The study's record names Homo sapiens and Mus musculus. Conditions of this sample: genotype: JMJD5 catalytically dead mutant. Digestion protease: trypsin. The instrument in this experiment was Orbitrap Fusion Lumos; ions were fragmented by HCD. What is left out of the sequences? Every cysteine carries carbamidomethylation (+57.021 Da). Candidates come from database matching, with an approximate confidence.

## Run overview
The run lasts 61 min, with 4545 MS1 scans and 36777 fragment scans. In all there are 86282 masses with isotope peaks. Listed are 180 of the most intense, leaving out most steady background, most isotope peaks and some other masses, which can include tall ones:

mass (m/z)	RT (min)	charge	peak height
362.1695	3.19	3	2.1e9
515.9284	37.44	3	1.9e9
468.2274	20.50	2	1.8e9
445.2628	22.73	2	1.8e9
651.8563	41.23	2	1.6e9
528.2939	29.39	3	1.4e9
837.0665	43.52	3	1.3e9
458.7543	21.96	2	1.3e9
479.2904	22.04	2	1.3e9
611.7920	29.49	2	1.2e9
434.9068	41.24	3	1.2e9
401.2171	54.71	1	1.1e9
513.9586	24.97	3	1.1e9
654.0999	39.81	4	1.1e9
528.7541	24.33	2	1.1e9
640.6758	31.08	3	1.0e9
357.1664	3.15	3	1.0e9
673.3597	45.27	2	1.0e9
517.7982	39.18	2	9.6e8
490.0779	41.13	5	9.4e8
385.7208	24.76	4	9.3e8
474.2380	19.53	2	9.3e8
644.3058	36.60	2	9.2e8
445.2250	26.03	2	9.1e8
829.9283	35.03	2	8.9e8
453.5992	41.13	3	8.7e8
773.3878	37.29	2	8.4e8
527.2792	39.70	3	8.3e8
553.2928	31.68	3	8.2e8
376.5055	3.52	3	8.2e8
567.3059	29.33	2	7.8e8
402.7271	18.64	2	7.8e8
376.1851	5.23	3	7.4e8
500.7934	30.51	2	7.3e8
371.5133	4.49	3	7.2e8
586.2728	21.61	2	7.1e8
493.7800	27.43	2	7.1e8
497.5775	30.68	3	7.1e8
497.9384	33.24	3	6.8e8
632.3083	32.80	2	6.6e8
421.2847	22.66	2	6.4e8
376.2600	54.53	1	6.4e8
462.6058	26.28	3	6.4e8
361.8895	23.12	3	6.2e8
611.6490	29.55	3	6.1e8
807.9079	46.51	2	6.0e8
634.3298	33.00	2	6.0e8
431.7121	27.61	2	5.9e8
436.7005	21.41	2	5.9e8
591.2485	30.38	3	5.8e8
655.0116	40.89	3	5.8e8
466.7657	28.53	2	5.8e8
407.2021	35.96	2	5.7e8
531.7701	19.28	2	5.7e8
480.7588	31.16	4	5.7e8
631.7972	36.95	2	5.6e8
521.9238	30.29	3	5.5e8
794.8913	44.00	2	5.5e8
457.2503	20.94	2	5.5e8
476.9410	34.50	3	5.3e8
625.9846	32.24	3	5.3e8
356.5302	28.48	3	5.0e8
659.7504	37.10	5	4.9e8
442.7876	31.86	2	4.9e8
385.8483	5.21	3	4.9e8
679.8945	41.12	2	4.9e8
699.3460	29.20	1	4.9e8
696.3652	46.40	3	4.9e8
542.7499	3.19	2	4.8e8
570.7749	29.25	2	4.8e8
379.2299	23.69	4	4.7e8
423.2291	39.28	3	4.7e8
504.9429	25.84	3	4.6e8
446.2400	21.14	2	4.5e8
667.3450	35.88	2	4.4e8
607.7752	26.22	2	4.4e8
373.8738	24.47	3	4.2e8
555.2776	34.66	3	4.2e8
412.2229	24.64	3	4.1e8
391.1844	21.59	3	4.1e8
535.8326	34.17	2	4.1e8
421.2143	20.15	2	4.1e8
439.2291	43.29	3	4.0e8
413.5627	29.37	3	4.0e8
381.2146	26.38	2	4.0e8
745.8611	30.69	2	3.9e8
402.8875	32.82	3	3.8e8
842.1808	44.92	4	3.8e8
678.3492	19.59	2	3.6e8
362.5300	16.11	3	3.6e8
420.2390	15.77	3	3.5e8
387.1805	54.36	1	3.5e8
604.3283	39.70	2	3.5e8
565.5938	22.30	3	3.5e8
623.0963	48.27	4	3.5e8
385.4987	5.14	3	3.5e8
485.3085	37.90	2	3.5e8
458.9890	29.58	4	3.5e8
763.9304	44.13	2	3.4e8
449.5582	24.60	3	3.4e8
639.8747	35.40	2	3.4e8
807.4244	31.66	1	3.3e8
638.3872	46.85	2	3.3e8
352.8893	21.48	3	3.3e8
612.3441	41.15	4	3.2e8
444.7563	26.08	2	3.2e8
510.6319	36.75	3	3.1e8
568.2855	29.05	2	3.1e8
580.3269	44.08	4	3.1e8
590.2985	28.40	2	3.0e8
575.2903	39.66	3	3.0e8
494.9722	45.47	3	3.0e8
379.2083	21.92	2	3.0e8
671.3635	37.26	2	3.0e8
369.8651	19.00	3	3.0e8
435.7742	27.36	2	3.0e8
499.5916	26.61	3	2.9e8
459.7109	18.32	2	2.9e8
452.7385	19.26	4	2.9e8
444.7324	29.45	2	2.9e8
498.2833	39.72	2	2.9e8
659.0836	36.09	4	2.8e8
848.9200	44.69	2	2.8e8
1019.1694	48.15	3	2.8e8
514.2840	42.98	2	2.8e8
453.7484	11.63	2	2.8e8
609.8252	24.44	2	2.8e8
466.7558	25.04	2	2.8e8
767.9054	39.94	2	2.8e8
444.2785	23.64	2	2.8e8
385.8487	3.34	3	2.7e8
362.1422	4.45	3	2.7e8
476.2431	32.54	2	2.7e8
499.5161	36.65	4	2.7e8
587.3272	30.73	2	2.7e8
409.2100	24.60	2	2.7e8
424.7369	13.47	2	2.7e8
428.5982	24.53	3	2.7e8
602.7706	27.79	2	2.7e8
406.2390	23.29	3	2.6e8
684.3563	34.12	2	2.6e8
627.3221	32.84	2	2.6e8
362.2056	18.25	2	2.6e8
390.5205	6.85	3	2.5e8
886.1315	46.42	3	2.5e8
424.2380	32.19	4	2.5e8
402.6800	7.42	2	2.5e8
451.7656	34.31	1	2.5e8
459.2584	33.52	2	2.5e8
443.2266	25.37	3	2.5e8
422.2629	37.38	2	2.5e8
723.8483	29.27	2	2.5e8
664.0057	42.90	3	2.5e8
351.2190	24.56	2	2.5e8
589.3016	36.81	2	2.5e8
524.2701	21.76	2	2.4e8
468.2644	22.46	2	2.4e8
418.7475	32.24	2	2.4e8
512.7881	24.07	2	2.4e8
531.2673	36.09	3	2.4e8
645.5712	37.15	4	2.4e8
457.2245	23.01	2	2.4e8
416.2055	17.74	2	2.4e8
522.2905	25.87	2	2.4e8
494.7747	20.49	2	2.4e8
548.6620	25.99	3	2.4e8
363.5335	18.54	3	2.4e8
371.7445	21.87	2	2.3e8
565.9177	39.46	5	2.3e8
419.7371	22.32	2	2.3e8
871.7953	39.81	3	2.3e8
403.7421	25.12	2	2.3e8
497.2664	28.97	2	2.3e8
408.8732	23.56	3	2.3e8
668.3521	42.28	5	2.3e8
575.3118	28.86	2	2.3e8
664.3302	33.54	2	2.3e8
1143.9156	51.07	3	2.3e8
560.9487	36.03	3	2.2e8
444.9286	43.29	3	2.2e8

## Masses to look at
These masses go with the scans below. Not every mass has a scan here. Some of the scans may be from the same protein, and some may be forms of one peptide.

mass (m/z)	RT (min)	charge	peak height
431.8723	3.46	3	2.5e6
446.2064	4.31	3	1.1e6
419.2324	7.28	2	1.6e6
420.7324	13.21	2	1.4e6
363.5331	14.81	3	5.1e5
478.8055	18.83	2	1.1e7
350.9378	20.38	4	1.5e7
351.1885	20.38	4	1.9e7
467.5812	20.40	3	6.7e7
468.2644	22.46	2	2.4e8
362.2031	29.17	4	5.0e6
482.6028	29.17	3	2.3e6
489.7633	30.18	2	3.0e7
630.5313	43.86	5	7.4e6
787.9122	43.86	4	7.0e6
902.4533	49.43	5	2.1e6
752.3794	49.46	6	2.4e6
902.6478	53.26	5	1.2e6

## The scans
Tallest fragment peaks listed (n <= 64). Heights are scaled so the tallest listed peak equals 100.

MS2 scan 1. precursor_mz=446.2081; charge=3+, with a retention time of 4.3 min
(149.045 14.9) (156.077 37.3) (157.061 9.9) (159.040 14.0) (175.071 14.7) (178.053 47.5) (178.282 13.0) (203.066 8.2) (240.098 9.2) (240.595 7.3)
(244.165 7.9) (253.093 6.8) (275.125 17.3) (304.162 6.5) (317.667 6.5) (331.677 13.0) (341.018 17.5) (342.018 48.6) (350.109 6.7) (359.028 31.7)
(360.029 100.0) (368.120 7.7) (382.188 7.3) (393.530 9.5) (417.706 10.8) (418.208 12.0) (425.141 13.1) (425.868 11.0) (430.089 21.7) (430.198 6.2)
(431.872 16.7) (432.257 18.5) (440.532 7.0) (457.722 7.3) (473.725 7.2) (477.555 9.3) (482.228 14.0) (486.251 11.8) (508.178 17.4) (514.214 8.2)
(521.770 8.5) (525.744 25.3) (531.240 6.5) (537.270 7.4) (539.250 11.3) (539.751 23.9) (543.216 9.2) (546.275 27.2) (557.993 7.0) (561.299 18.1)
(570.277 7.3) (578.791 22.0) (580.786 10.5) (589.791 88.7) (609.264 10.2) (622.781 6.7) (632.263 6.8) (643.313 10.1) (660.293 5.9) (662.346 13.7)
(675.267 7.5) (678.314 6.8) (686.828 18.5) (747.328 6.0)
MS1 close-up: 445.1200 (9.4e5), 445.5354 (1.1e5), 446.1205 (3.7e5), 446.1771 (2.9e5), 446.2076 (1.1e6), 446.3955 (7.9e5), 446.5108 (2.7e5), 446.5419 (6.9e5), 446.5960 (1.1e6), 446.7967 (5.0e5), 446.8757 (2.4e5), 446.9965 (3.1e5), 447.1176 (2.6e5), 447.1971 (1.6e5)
Likeliest peptide: (+43.01)-DSSRGETEERK (80%)
Interpreted peaks:
159.040 b1
331.677 y5 2+
393.530 y10 3+
432.257 y3
440.532 p-NH3 3+
537.270 y9-H2O 2+
546.275 y9 2+
561.299 y4
580.786 y10-H2O 2+
589.791 y10 2+
662.346 y5
675.267 b6

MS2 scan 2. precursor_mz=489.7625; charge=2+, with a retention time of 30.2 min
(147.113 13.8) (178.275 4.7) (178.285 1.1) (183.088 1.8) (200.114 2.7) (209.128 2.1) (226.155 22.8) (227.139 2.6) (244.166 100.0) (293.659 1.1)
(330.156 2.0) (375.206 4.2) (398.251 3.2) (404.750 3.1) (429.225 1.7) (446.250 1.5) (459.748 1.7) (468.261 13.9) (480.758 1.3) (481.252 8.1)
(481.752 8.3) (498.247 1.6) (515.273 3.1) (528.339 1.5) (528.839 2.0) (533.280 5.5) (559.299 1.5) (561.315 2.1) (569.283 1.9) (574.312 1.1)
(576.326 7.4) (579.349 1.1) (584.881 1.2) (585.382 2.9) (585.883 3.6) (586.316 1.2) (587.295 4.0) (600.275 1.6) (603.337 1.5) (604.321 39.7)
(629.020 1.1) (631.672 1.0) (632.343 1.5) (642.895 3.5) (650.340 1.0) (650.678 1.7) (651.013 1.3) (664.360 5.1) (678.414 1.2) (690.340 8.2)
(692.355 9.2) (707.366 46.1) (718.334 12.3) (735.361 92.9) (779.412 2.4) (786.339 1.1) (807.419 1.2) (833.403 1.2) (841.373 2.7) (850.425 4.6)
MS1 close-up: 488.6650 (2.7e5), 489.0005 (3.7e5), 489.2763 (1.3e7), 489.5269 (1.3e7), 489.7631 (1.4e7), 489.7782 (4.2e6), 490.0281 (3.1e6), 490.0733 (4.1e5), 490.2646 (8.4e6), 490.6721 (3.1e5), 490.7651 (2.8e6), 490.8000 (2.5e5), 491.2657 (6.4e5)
Likeliest peptide: (+43.01)-RFVSAMPK (90%)
Interpreted peaks:
147.113 y1
200.114 b1
226.155 y2-H2O
227.139 y2-NH3
244.166 y2
293.659 b5-H2O 2+
330.156 b2-NH3
375.206 y3
429.225 b3-NH3
446.250 b3
480.758 p-H2O 2+
481.252 p-NH3 2+
481.752 p-NH3 2+ isotope
515.273 b4-H2O
533.280 b4
576.326 a5
587.295 b5-NH3
604.321 b5
632.343 y6
707.366 a6
718.334 b6-NH3
735.361 b6
779.412 y7

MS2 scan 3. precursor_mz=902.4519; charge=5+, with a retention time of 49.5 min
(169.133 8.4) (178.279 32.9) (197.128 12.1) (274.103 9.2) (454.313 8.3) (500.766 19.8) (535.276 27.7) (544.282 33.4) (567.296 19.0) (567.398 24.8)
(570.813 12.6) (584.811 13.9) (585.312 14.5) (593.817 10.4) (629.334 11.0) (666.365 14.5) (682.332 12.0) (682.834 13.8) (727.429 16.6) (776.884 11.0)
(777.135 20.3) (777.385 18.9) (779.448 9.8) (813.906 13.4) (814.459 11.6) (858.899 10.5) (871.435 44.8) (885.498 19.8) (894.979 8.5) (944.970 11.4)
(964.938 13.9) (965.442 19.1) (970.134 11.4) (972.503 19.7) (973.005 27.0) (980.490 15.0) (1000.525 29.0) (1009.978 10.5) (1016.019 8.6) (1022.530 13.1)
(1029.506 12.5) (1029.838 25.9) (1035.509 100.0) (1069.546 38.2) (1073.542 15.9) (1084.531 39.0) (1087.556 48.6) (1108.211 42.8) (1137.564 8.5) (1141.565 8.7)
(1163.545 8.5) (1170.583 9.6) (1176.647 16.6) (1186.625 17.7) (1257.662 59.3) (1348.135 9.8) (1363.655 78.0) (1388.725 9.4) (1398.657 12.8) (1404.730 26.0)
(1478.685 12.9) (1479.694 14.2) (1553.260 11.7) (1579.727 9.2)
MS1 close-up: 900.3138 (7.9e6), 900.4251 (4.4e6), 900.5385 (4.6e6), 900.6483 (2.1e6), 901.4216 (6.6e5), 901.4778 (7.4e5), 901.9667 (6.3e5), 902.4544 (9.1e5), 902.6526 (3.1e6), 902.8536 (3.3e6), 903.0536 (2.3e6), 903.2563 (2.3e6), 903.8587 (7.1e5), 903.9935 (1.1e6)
Likeliest peptide: LRLALCSADSVAFPVLTHSTRNGLPDHTDPEDNEIVCFLK (99%)
Interpreted peaks:
169.133 int. PV-CO
197.128 int. PV
274.103 int. SAD
454.313 b4
500.766 b9 2+
535.276 b10-H2O 2+
544.282 b10 2+
567.296 y4
567.398 b5
584.811 b11-H2O 2+
585.312 b11-H2O 2+ isotope
593.817 b11 2+
629.334 b12 2+
666.365 y5
682.332 y11 2+
682.834 y11 2+ isotope
727.429 b6
779.448 y6
814.459 b7
858.899 y14 2+
885.498 b8
964.938 y16 2+
965.442 y16 2+ isotope
970.134 y25 3+
1000.525 b9
1022.530 y8
1035.509 y27 3+
1069.546 b10-H2O
1084.531 y28 3+
1087.556 b10
1108.211 y29 3+
1137.564 y9
1186.625 b11
1257.662 b12
1363.655 y11
1404.730 b13
1478.685 y12
1479.694 y12 isotope
1579.727 y13

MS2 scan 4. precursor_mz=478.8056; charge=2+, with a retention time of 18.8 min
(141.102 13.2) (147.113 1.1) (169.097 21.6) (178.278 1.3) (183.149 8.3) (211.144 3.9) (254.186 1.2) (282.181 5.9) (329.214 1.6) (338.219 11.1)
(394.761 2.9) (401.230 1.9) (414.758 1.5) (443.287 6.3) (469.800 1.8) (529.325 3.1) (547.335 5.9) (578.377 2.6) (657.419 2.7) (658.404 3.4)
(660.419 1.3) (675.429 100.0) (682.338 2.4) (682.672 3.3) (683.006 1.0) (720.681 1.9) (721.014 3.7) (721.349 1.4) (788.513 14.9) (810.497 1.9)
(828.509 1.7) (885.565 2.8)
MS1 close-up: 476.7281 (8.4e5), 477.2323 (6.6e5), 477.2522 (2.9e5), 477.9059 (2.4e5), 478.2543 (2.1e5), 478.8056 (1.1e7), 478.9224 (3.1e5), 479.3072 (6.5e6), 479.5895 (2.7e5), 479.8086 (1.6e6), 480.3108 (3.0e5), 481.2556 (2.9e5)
Likeliest peptide: APIPFRKK (99%)
Interpreted peaks:
141.102 a2
147.113 y1
169.097 b2
183.149 int. PI-CO
211.144 int. PI
254.186 a3
282.181 b3
338.219 y5 2+
394.761 y6 2+
401.230 int. PFR
443.287 y7 2+
469.800 p-H2O 2+
529.325 int. PFRK
578.377 y4
658.404 y5-NH3
675.429 y5
788.513 y6
810.497 b7
885.565 y7

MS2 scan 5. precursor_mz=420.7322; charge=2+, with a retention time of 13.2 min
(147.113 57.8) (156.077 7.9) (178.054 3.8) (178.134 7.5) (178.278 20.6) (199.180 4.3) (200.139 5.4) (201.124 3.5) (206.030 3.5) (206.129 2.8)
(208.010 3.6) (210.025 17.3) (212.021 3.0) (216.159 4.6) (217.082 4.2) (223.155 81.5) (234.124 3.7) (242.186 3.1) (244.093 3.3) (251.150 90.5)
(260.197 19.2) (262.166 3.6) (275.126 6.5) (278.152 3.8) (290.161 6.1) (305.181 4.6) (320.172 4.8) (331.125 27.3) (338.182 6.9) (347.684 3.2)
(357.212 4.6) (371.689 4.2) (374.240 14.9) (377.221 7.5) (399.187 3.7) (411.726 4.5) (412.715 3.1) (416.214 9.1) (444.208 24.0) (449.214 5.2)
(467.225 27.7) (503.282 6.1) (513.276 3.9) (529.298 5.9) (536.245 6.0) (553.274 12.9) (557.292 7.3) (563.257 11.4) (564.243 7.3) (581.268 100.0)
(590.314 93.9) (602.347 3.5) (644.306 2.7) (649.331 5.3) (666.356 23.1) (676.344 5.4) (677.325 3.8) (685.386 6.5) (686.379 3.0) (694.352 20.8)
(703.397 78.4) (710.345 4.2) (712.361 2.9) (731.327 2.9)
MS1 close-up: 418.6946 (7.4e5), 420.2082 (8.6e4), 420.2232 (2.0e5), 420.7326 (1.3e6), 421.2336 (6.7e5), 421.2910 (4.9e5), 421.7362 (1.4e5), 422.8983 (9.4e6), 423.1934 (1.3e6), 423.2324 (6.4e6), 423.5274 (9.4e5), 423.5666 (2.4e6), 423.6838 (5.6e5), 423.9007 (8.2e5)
Likeliest peptide: HLSENIK (99%)
Interpreted peaks:
147.113 y1
201.124 int. LS
217.082 int. SE
223.155 a2
242.186 y2-H2O
244.093 int. EN
251.150 b2
260.197 y2
320.172 b3-H2O
331.125 int. SEN
338.182 b3
347.684 b6 2+
357.212 y3-NH3
374.240 y3
411.726 p-H2O 2+
444.208 int. LSEN
449.214 b4-H2O
467.225 b4
503.282 y4
553.274 a5
563.257 b5-H2O
564.243 b5-NH3
581.268 b5
590.314 y5
666.356 a6
676.344 b6-H2O
677.325 b6-NH3
685.386 y6-H2O
694.352 b6
703.397 y6

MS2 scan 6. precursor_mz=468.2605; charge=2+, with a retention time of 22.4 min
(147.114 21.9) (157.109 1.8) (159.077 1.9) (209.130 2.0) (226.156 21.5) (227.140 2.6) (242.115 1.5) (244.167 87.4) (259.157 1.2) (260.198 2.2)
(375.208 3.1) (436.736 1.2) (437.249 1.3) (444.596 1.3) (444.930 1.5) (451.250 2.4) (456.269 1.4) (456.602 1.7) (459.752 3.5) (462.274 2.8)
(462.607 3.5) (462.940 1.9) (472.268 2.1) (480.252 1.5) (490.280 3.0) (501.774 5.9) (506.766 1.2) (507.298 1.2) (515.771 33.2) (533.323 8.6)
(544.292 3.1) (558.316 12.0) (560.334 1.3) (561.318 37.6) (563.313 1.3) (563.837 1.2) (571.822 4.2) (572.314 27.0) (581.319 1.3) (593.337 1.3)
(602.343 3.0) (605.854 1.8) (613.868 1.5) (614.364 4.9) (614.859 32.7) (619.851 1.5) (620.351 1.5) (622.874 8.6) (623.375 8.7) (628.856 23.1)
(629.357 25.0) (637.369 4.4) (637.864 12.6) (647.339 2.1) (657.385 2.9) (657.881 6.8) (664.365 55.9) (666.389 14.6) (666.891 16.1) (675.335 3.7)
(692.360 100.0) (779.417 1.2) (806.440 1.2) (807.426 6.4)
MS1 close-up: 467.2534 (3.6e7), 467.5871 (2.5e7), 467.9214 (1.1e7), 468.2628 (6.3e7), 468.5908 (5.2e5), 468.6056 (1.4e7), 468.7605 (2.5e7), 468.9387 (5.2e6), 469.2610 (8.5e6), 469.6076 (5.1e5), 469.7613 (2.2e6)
Compared with scan 2, the neutral mass is about 43.00 Da lighter. Shared peaks include that scan's y1, y2, y3 and y7. Shifted by that mass: that scan's b4 to 490.280, b5 to 561.318, b6 to 692.360.
Likeliest peptide: RFVSAMPK (99%)
Interpreted peaks:
147.114 y1
159.077 int. SA
226.156 y2-H2O
227.140 y2-NH3
244.167 y2
375.208 y3
459.752 p-NH3 2+
472.268 b4-H2O
490.280 b4
533.323 a5
544.292 b5-NH3
561.318 b5
664.365 a6
675.335 b6-NH3
692.360 b6
779.417 y7

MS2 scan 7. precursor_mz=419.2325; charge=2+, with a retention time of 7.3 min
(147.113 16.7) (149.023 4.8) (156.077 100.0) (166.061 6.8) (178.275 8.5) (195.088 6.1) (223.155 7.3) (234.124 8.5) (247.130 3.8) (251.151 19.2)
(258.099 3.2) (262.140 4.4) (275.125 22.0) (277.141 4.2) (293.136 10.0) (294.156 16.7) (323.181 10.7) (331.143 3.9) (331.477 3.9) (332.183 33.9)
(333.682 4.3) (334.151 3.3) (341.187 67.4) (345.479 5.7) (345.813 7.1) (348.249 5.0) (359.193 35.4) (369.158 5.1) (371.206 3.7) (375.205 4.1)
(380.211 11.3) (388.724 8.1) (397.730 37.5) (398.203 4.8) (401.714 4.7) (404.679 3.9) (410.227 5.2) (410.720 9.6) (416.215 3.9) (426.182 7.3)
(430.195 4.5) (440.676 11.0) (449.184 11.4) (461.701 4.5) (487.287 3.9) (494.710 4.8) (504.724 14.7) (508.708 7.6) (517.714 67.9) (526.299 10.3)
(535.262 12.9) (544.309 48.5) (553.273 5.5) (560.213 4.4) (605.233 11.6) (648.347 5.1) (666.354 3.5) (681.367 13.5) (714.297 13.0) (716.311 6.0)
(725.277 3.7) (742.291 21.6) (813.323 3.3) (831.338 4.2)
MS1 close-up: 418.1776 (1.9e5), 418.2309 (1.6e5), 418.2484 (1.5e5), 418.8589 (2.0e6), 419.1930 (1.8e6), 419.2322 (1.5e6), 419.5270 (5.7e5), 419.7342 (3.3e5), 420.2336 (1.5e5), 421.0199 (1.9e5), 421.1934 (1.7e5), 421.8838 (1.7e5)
Likeliest peptide: (+43.01)-LHGKPDK (85%)
Interpreted peaks:
147.113 y1
262.140 y2
294.156 b2
323.181 a3
332.183 y6-H2O 2+
341.187 y6 2+
359.193 y3
398.203 int. GKPD
410.227 p-H2O 2+
410.720 p-NH3 2+
487.287 y4
526.299 y5-H2O
544.309 y5
681.367 y6

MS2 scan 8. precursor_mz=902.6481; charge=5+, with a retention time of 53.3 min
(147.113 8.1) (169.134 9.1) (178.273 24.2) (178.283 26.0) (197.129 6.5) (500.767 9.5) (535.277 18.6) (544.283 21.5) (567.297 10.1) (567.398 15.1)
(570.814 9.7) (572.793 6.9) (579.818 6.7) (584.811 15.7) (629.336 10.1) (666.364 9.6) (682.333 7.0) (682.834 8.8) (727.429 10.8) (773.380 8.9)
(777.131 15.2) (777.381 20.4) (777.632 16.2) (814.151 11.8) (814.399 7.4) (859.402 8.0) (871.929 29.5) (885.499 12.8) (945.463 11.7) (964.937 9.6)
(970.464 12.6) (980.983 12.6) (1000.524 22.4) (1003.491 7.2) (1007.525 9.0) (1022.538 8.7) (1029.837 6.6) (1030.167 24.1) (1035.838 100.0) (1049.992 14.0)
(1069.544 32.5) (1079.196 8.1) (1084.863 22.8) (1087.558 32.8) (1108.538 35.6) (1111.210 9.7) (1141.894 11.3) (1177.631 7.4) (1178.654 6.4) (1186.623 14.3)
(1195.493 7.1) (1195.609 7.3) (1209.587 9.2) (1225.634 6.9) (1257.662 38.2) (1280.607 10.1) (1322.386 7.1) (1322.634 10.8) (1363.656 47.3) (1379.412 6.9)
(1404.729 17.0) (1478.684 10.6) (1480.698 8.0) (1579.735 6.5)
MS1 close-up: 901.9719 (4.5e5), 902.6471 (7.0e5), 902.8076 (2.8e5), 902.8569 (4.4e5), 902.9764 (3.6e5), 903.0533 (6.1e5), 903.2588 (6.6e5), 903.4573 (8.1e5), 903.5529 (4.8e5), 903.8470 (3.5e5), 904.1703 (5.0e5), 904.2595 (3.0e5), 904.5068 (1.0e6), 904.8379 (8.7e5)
Against scan 3, this peptide measures about 0.98 Da heavier. The peaks in common include scan 3's y4, y5, y8, y11, y11 2+, y12, y13 and y16 2+. Moved by the same mass, divided by the ion's charge: that scan's y25 3+ to 970.464, y27 3+ to 1035.838, y28 3+ to 1084.863, y29 3+ to 1108.538.
Likeliest peptide: LRLALCSADSVAFPVLTHSTRN(+0.98)GLPDHTDPEDNEIVCFLK (55%) / LRLALCSADSVAFPVLTHSTR(+0.98)NGLPDHTDPEDNEIVCFLK (30%)
Same sequence; the site is what is uncertain.
Interpreted peaks under the best match:
147.113 y1
169.134 int. PV-CO
197.129 int. PV
500.767 b9 2+
535.277 b10-H2O 2+
544.283 b10 2+
567.297 y4
567.398 b5
584.811 b11-H2O 2+
629.336 b12 2+
666.364 y5
682.333 y11 2+
682.834 y11 2+ isotope
727.429 b6
885.499 b8
964.937 y16 2+
970.464 y25 3+
1000.524 b9
1003.491 y26 3+
1022.538 y8
1035.838 y27 3+
1049.992 y18 2+
1069.544 b10-H2O
1084.863 y28 3+
1087.558 b10
1108.538 y29 3+
1186.623 b11
1225.634 b23-H2O 2+
1257.662 b12
1363.656 y11
1404.729 b13
1478.684 y12
1579.735 y13

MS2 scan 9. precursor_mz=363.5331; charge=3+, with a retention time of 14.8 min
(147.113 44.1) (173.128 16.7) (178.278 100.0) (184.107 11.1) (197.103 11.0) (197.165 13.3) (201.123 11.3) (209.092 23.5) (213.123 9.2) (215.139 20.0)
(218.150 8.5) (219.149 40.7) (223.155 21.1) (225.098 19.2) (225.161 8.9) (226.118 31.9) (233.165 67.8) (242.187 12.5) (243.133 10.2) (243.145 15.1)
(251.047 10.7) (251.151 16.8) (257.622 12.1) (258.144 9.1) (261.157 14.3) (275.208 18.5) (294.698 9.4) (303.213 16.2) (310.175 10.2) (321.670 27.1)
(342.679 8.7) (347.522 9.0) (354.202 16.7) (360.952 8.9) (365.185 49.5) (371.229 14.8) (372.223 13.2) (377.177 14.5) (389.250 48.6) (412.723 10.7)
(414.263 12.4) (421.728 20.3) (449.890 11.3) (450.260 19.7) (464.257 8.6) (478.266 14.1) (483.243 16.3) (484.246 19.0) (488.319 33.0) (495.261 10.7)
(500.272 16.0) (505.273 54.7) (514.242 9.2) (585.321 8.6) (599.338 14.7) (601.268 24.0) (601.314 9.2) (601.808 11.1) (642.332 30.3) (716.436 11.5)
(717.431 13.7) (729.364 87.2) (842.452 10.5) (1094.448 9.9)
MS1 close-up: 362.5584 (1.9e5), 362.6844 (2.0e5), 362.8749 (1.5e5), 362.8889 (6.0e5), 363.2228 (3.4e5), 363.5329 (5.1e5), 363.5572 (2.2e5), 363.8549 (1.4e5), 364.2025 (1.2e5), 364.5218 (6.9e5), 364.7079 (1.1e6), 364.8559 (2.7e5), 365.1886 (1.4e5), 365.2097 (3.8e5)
Likeliest peptide: VFLSHSDRK (99%)
Interpreted peaks:
147.113 y1
219.149 a2
303.213 y2
321.670 y5 2+
365.185 y6 2+
412.723 y7-H2O 2+
421.728 y7 2+
495.261 y8 2+
505.273 y4
642.332 y5
729.364 y6
842.452 y7
Likely interfering peptide: KLEEVVNKK (3+, m/z 362.89): b2 242.187, y2 275.208, b3 371.229, y3 389.250, y4 488.319, b4 500.272, b5 599.338

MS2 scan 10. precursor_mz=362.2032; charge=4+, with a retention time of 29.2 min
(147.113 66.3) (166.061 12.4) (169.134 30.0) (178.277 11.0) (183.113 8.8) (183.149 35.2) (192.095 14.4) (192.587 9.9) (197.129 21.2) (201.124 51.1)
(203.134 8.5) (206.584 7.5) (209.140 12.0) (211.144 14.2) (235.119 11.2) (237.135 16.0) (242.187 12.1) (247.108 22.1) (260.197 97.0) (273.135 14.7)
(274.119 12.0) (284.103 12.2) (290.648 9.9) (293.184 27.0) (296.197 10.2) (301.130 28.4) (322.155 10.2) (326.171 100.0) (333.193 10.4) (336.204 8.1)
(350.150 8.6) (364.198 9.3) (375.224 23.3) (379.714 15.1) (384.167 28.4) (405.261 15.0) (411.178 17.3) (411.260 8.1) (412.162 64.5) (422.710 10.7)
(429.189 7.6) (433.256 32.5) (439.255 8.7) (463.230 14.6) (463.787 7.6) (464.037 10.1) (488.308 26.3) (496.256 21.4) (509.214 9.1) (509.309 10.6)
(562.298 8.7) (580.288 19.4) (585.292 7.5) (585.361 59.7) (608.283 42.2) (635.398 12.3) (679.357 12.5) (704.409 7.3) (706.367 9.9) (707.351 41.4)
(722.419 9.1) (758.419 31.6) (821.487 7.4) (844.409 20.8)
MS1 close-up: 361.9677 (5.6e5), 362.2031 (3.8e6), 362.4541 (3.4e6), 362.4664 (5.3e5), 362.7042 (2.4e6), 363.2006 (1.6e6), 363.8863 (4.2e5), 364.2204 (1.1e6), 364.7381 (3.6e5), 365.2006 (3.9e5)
Likeliest peptide: QYHPVVHPLDLK (99%)
Interpreted peaks:
147.113 y1
169.134 int. PV-CO
183.149 int. PL-CO
197.129 int. PV
206.584 b3-NH3 2+
209.140 int. VH-CO
211.144 int. PL
235.119 int. HP
237.135 int. VH
242.187 y2-H2O
260.197 y2
273.135 int. YH-CO
274.119 b2-H2O
293.184 y5 2+
296.197 int. PVV
301.130 int. YH
326.171 int. PLD
336.204 int. VVH
375.224 y3
411.178 b3-H2O
412.162 b3-NH3
422.710 b7-NH3 2+
429.189 b3
433.256 int. HPVV
439.255 int. PLDL
463.230 int. HPLD
488.308 y4
509.214 b4-NH3
509.309 y9 2+
585.292 b10-NH3 2+
585.361 y5
608.283 b5-NH3
704.409 y6-H2O
706.367 b6-H2O
707.351 b6-NH3
722.419 y6
821.487 y7
844.409 b7-NH3

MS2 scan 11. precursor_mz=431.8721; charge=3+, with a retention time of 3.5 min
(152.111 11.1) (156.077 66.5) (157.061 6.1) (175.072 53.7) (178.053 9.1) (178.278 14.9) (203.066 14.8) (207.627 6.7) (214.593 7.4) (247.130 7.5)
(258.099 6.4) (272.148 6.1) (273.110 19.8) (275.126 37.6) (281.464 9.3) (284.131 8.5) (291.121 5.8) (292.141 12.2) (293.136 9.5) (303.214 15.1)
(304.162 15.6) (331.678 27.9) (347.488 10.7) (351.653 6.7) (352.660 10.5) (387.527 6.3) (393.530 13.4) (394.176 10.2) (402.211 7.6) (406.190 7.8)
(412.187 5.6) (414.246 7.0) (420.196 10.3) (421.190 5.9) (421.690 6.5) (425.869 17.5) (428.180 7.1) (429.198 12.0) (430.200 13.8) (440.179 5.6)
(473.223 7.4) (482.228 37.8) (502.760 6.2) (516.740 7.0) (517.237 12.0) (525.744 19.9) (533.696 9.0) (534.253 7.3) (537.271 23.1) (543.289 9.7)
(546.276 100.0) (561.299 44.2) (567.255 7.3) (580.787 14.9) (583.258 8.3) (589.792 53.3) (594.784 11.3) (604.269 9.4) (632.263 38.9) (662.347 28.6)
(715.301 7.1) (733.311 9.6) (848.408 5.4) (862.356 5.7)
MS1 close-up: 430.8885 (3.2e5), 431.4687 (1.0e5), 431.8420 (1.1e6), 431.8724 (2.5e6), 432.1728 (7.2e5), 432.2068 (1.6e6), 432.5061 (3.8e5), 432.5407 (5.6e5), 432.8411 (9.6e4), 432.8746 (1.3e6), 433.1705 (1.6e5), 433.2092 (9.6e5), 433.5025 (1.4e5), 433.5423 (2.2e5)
Likeliest peptide: DSSRGETEERK (99%)
Interpreted peaks:
152.111 y2 2+
175.072 a2
203.066 b2
207.627 y3-H2O 2+
272.148 y4-H2O 2+
303.214 y2
331.678 y5 2+
393.530 y10 3+
414.246 y3-H2O
425.869 p-H2O 3+
502.760 y8 2+
537.271 y9-H2O 2+
543.289 y4-H2O
546.276 y9 2+
561.299 y4
580.787 y10-H2O 2+
589.792 y10 2+
604.269 a6
632.263 b6
662.347 y5
715.301 b7-H2O
733.311 b7
848.408 y7
862.356 b8

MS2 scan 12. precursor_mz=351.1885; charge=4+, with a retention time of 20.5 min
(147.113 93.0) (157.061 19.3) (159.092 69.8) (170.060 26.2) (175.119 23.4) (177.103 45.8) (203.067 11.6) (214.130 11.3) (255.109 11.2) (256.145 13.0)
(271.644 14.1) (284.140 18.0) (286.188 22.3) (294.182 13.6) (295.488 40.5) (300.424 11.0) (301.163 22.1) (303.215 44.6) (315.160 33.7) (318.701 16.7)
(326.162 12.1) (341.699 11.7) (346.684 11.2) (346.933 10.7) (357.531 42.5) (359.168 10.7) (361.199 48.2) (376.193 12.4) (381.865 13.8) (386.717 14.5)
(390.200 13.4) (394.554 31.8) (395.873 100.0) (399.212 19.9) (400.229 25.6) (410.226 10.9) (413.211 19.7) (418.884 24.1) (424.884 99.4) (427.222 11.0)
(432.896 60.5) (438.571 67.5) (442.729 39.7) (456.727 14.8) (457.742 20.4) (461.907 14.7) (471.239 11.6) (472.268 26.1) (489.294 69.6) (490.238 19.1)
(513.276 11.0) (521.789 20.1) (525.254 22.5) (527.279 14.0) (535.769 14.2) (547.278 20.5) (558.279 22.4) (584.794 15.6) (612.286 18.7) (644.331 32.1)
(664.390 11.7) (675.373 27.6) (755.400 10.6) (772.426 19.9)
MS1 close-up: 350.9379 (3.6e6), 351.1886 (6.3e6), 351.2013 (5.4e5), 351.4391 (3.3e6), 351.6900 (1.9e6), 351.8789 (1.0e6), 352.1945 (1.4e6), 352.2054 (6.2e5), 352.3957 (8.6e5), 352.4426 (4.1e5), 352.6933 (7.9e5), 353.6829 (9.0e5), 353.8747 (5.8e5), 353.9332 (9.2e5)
Likeliest peptide: SDRNRPWWRK selected as M+1 (99%)
Interpreted peaks:
147.113 y1
159.092 immonium W
203.067 b2
286.188 y2-NH3
300.424 y8 4+
303.215 y2
315.160 b5 2+
346.684 p-NH3 4+
346.933 p-NH3 4+ isotope
359.168 b3
386.717 y5 2+
400.229 y8 3+
418.884 b9 3+
438.571 y9 3+
456.727 b7 2+
472.268 y3-NH3
489.294 y3
513.276 y7-NH3 2+
521.789 y7 2+
612.286 b5-NH3
675.373 y4
755.400 y5-NH3
772.426 y5

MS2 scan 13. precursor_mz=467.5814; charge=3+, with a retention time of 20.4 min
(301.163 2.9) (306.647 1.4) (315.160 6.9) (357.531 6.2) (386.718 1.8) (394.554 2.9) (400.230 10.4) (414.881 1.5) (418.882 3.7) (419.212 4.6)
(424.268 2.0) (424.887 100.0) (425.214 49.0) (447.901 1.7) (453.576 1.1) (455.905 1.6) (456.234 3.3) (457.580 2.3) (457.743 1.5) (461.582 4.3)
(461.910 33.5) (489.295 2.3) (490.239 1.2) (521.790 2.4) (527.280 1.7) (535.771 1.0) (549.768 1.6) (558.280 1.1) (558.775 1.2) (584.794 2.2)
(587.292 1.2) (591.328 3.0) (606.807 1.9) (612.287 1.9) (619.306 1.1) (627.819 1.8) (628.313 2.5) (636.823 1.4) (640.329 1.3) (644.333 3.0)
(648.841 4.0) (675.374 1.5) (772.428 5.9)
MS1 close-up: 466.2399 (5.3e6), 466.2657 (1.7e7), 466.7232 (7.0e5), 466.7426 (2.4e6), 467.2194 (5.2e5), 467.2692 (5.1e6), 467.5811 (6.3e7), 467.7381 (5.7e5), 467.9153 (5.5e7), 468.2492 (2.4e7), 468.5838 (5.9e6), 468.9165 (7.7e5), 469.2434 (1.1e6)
Likeliest peptide: SDRNRPWWRK (99%)
Interpreted peaks:
306.647 b5-NH3 2+
315.160 b5 2+
386.718 y5 2+
400.230 y8 3+
461.582 p-H2O 3+
461.910 p-NH3 3+
489.295 y3
521.790 y7 2+
549.768 b8 2+
591.328 y8-NH3 2+
612.287 b5-NH3
619.306 b9-NH3 2+
627.819 b9 2+
648.841 y9-NH3 2+
675.374 y4
772.428 y5

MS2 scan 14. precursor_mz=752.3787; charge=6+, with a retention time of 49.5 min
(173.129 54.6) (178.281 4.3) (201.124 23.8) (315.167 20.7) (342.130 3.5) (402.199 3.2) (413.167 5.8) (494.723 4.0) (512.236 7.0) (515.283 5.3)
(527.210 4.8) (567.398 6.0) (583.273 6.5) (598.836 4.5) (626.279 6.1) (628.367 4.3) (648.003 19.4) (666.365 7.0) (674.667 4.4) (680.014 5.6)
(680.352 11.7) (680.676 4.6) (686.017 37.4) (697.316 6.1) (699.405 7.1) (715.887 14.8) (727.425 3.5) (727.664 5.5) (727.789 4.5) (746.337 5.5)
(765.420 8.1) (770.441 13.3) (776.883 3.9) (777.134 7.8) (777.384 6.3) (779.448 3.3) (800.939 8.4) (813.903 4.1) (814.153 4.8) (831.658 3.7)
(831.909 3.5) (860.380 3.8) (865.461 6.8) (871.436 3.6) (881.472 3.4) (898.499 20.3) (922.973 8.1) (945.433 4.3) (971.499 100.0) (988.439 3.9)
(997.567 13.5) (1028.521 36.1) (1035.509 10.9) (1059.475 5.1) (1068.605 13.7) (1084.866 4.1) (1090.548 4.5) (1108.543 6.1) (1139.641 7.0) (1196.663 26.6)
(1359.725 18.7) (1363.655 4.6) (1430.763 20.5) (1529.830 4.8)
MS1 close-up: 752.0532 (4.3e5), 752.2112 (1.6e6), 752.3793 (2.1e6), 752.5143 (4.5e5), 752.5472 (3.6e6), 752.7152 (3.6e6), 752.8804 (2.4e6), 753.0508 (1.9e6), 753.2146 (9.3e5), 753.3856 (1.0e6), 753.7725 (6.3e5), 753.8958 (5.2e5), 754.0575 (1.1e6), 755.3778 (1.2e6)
Likeliest peptide: LRLALCSADSVAFPVLTHSTRNGLPDHTDPEDNEIVCFLK selected as M+1 (55%)
Interpreted peaks:
567.398 b5
666.365 y5
727.425 b6
779.448 y6
1035.509 y27 3+
1363.655 y11

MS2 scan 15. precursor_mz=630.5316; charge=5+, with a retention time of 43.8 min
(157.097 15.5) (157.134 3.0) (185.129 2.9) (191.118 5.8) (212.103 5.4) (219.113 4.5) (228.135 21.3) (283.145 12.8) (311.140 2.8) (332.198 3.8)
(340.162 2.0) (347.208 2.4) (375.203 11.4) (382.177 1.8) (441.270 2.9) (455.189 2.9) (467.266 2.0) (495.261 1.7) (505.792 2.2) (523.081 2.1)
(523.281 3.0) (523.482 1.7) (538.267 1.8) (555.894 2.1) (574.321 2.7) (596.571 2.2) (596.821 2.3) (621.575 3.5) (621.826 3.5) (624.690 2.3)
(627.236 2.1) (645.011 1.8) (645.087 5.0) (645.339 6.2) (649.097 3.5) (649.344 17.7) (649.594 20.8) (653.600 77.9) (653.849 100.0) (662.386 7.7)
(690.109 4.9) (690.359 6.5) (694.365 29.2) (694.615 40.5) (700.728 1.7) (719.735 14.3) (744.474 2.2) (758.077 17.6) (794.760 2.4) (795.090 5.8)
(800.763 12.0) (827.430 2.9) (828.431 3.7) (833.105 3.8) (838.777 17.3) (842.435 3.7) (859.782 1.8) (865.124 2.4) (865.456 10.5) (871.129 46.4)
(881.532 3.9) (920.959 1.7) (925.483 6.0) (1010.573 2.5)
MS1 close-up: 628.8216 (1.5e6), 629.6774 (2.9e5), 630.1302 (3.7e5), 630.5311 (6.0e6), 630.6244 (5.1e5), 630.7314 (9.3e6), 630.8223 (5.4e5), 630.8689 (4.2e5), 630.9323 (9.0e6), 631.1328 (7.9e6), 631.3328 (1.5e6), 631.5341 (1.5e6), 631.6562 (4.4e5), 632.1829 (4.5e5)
Likeliest peptide: (+43.01)-LAFYPNQDGDILRDQVLHEHIQRLSK (85%)
Interpreted peaks:
157.097 b1
228.135 b2
340.162 int. PNQ
347.208 a3
375.203 b3
382.177 int. AFY
441.270 y7 2+
455.189 int. PNQD
505.792 y8 2+
538.267 b4
574.321 y9 2+
624.690 y15 3+
627.236 int. PNQDGD
662.386 y16 3+
700.728 y17 3+
719.735 y18 3+
744.474 y6
758.077 y19 3+
800.763 y20 3+
838.777 y21 3+
871.129 y22 3+
881.532 y7
925.483 y23 3+
1010.573 y8

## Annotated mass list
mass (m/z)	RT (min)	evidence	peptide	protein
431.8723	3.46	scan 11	DSSRGETEERK	GAPVD1
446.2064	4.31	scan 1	(+43.01)-DSSRGETEERK (uncertain)	GAPVD1, if the peptide is right
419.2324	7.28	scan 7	(+43.01)-LHGKPDK	GAPVD1
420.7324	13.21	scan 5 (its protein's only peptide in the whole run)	HLSENIK	DYNLT2B (rests on one peptide)
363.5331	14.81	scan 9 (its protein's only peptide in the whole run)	VFLSHSDRK	CDK19 (rests on one peptide)
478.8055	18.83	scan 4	APIPFRKK	GAPVD1
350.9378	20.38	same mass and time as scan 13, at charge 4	SDRNRPWWRK	GAPVD1
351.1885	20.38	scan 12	SDRNRPWWRK selected as M+1	GAPVD1
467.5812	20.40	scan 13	SDRNRPWWRK	GAPVD1
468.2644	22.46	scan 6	RFVSAMPK	GAPVD1
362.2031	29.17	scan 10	QYHPVVHPLDLK	NSL1
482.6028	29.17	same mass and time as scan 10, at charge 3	QYHPVVHPLDLK	NSL1
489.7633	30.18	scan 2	(+43.01)-RFVSAMPK	GAPVD1
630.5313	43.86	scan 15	(+43.01)-LAFYPNQDGDILRDQVLHEHIQRLSK	GAPVD1
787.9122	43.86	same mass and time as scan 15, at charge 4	(+43.01)-LAFYPNQDGDILRDQVLHEHIQRLSK	GAPVD1
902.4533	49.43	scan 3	LRLALCSADSVAFPVLTHSTRNGLPDHTDPEDNEIVCFLK	GAPVD1
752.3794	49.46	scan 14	LRLALCSADSVAFPVLTHSTRNGLPDHTDPEDNEIVCFLK selected as M+1 (uncertain)	GAPVD1, if the peptide is right
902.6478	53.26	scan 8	LRLALCSADSVAFPVLTHSTRN(+0.98)GLPDHTDPEDNEIVCFLK (site uncertain)	GAPVD1

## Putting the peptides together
- Scans 2, 3, 4, 6, 7, 8, 11, 12, 13 and 15: 7 peptides of GTPase-activating protein and VPS9 domain-containing protein 1 (GAPVD1, Q14C86). These scans cover residues 555-561, 954-964, 971-996, 1124-1163 and 1328-1353 of its 1478 residues. Scans 1 and 14 may belong here too.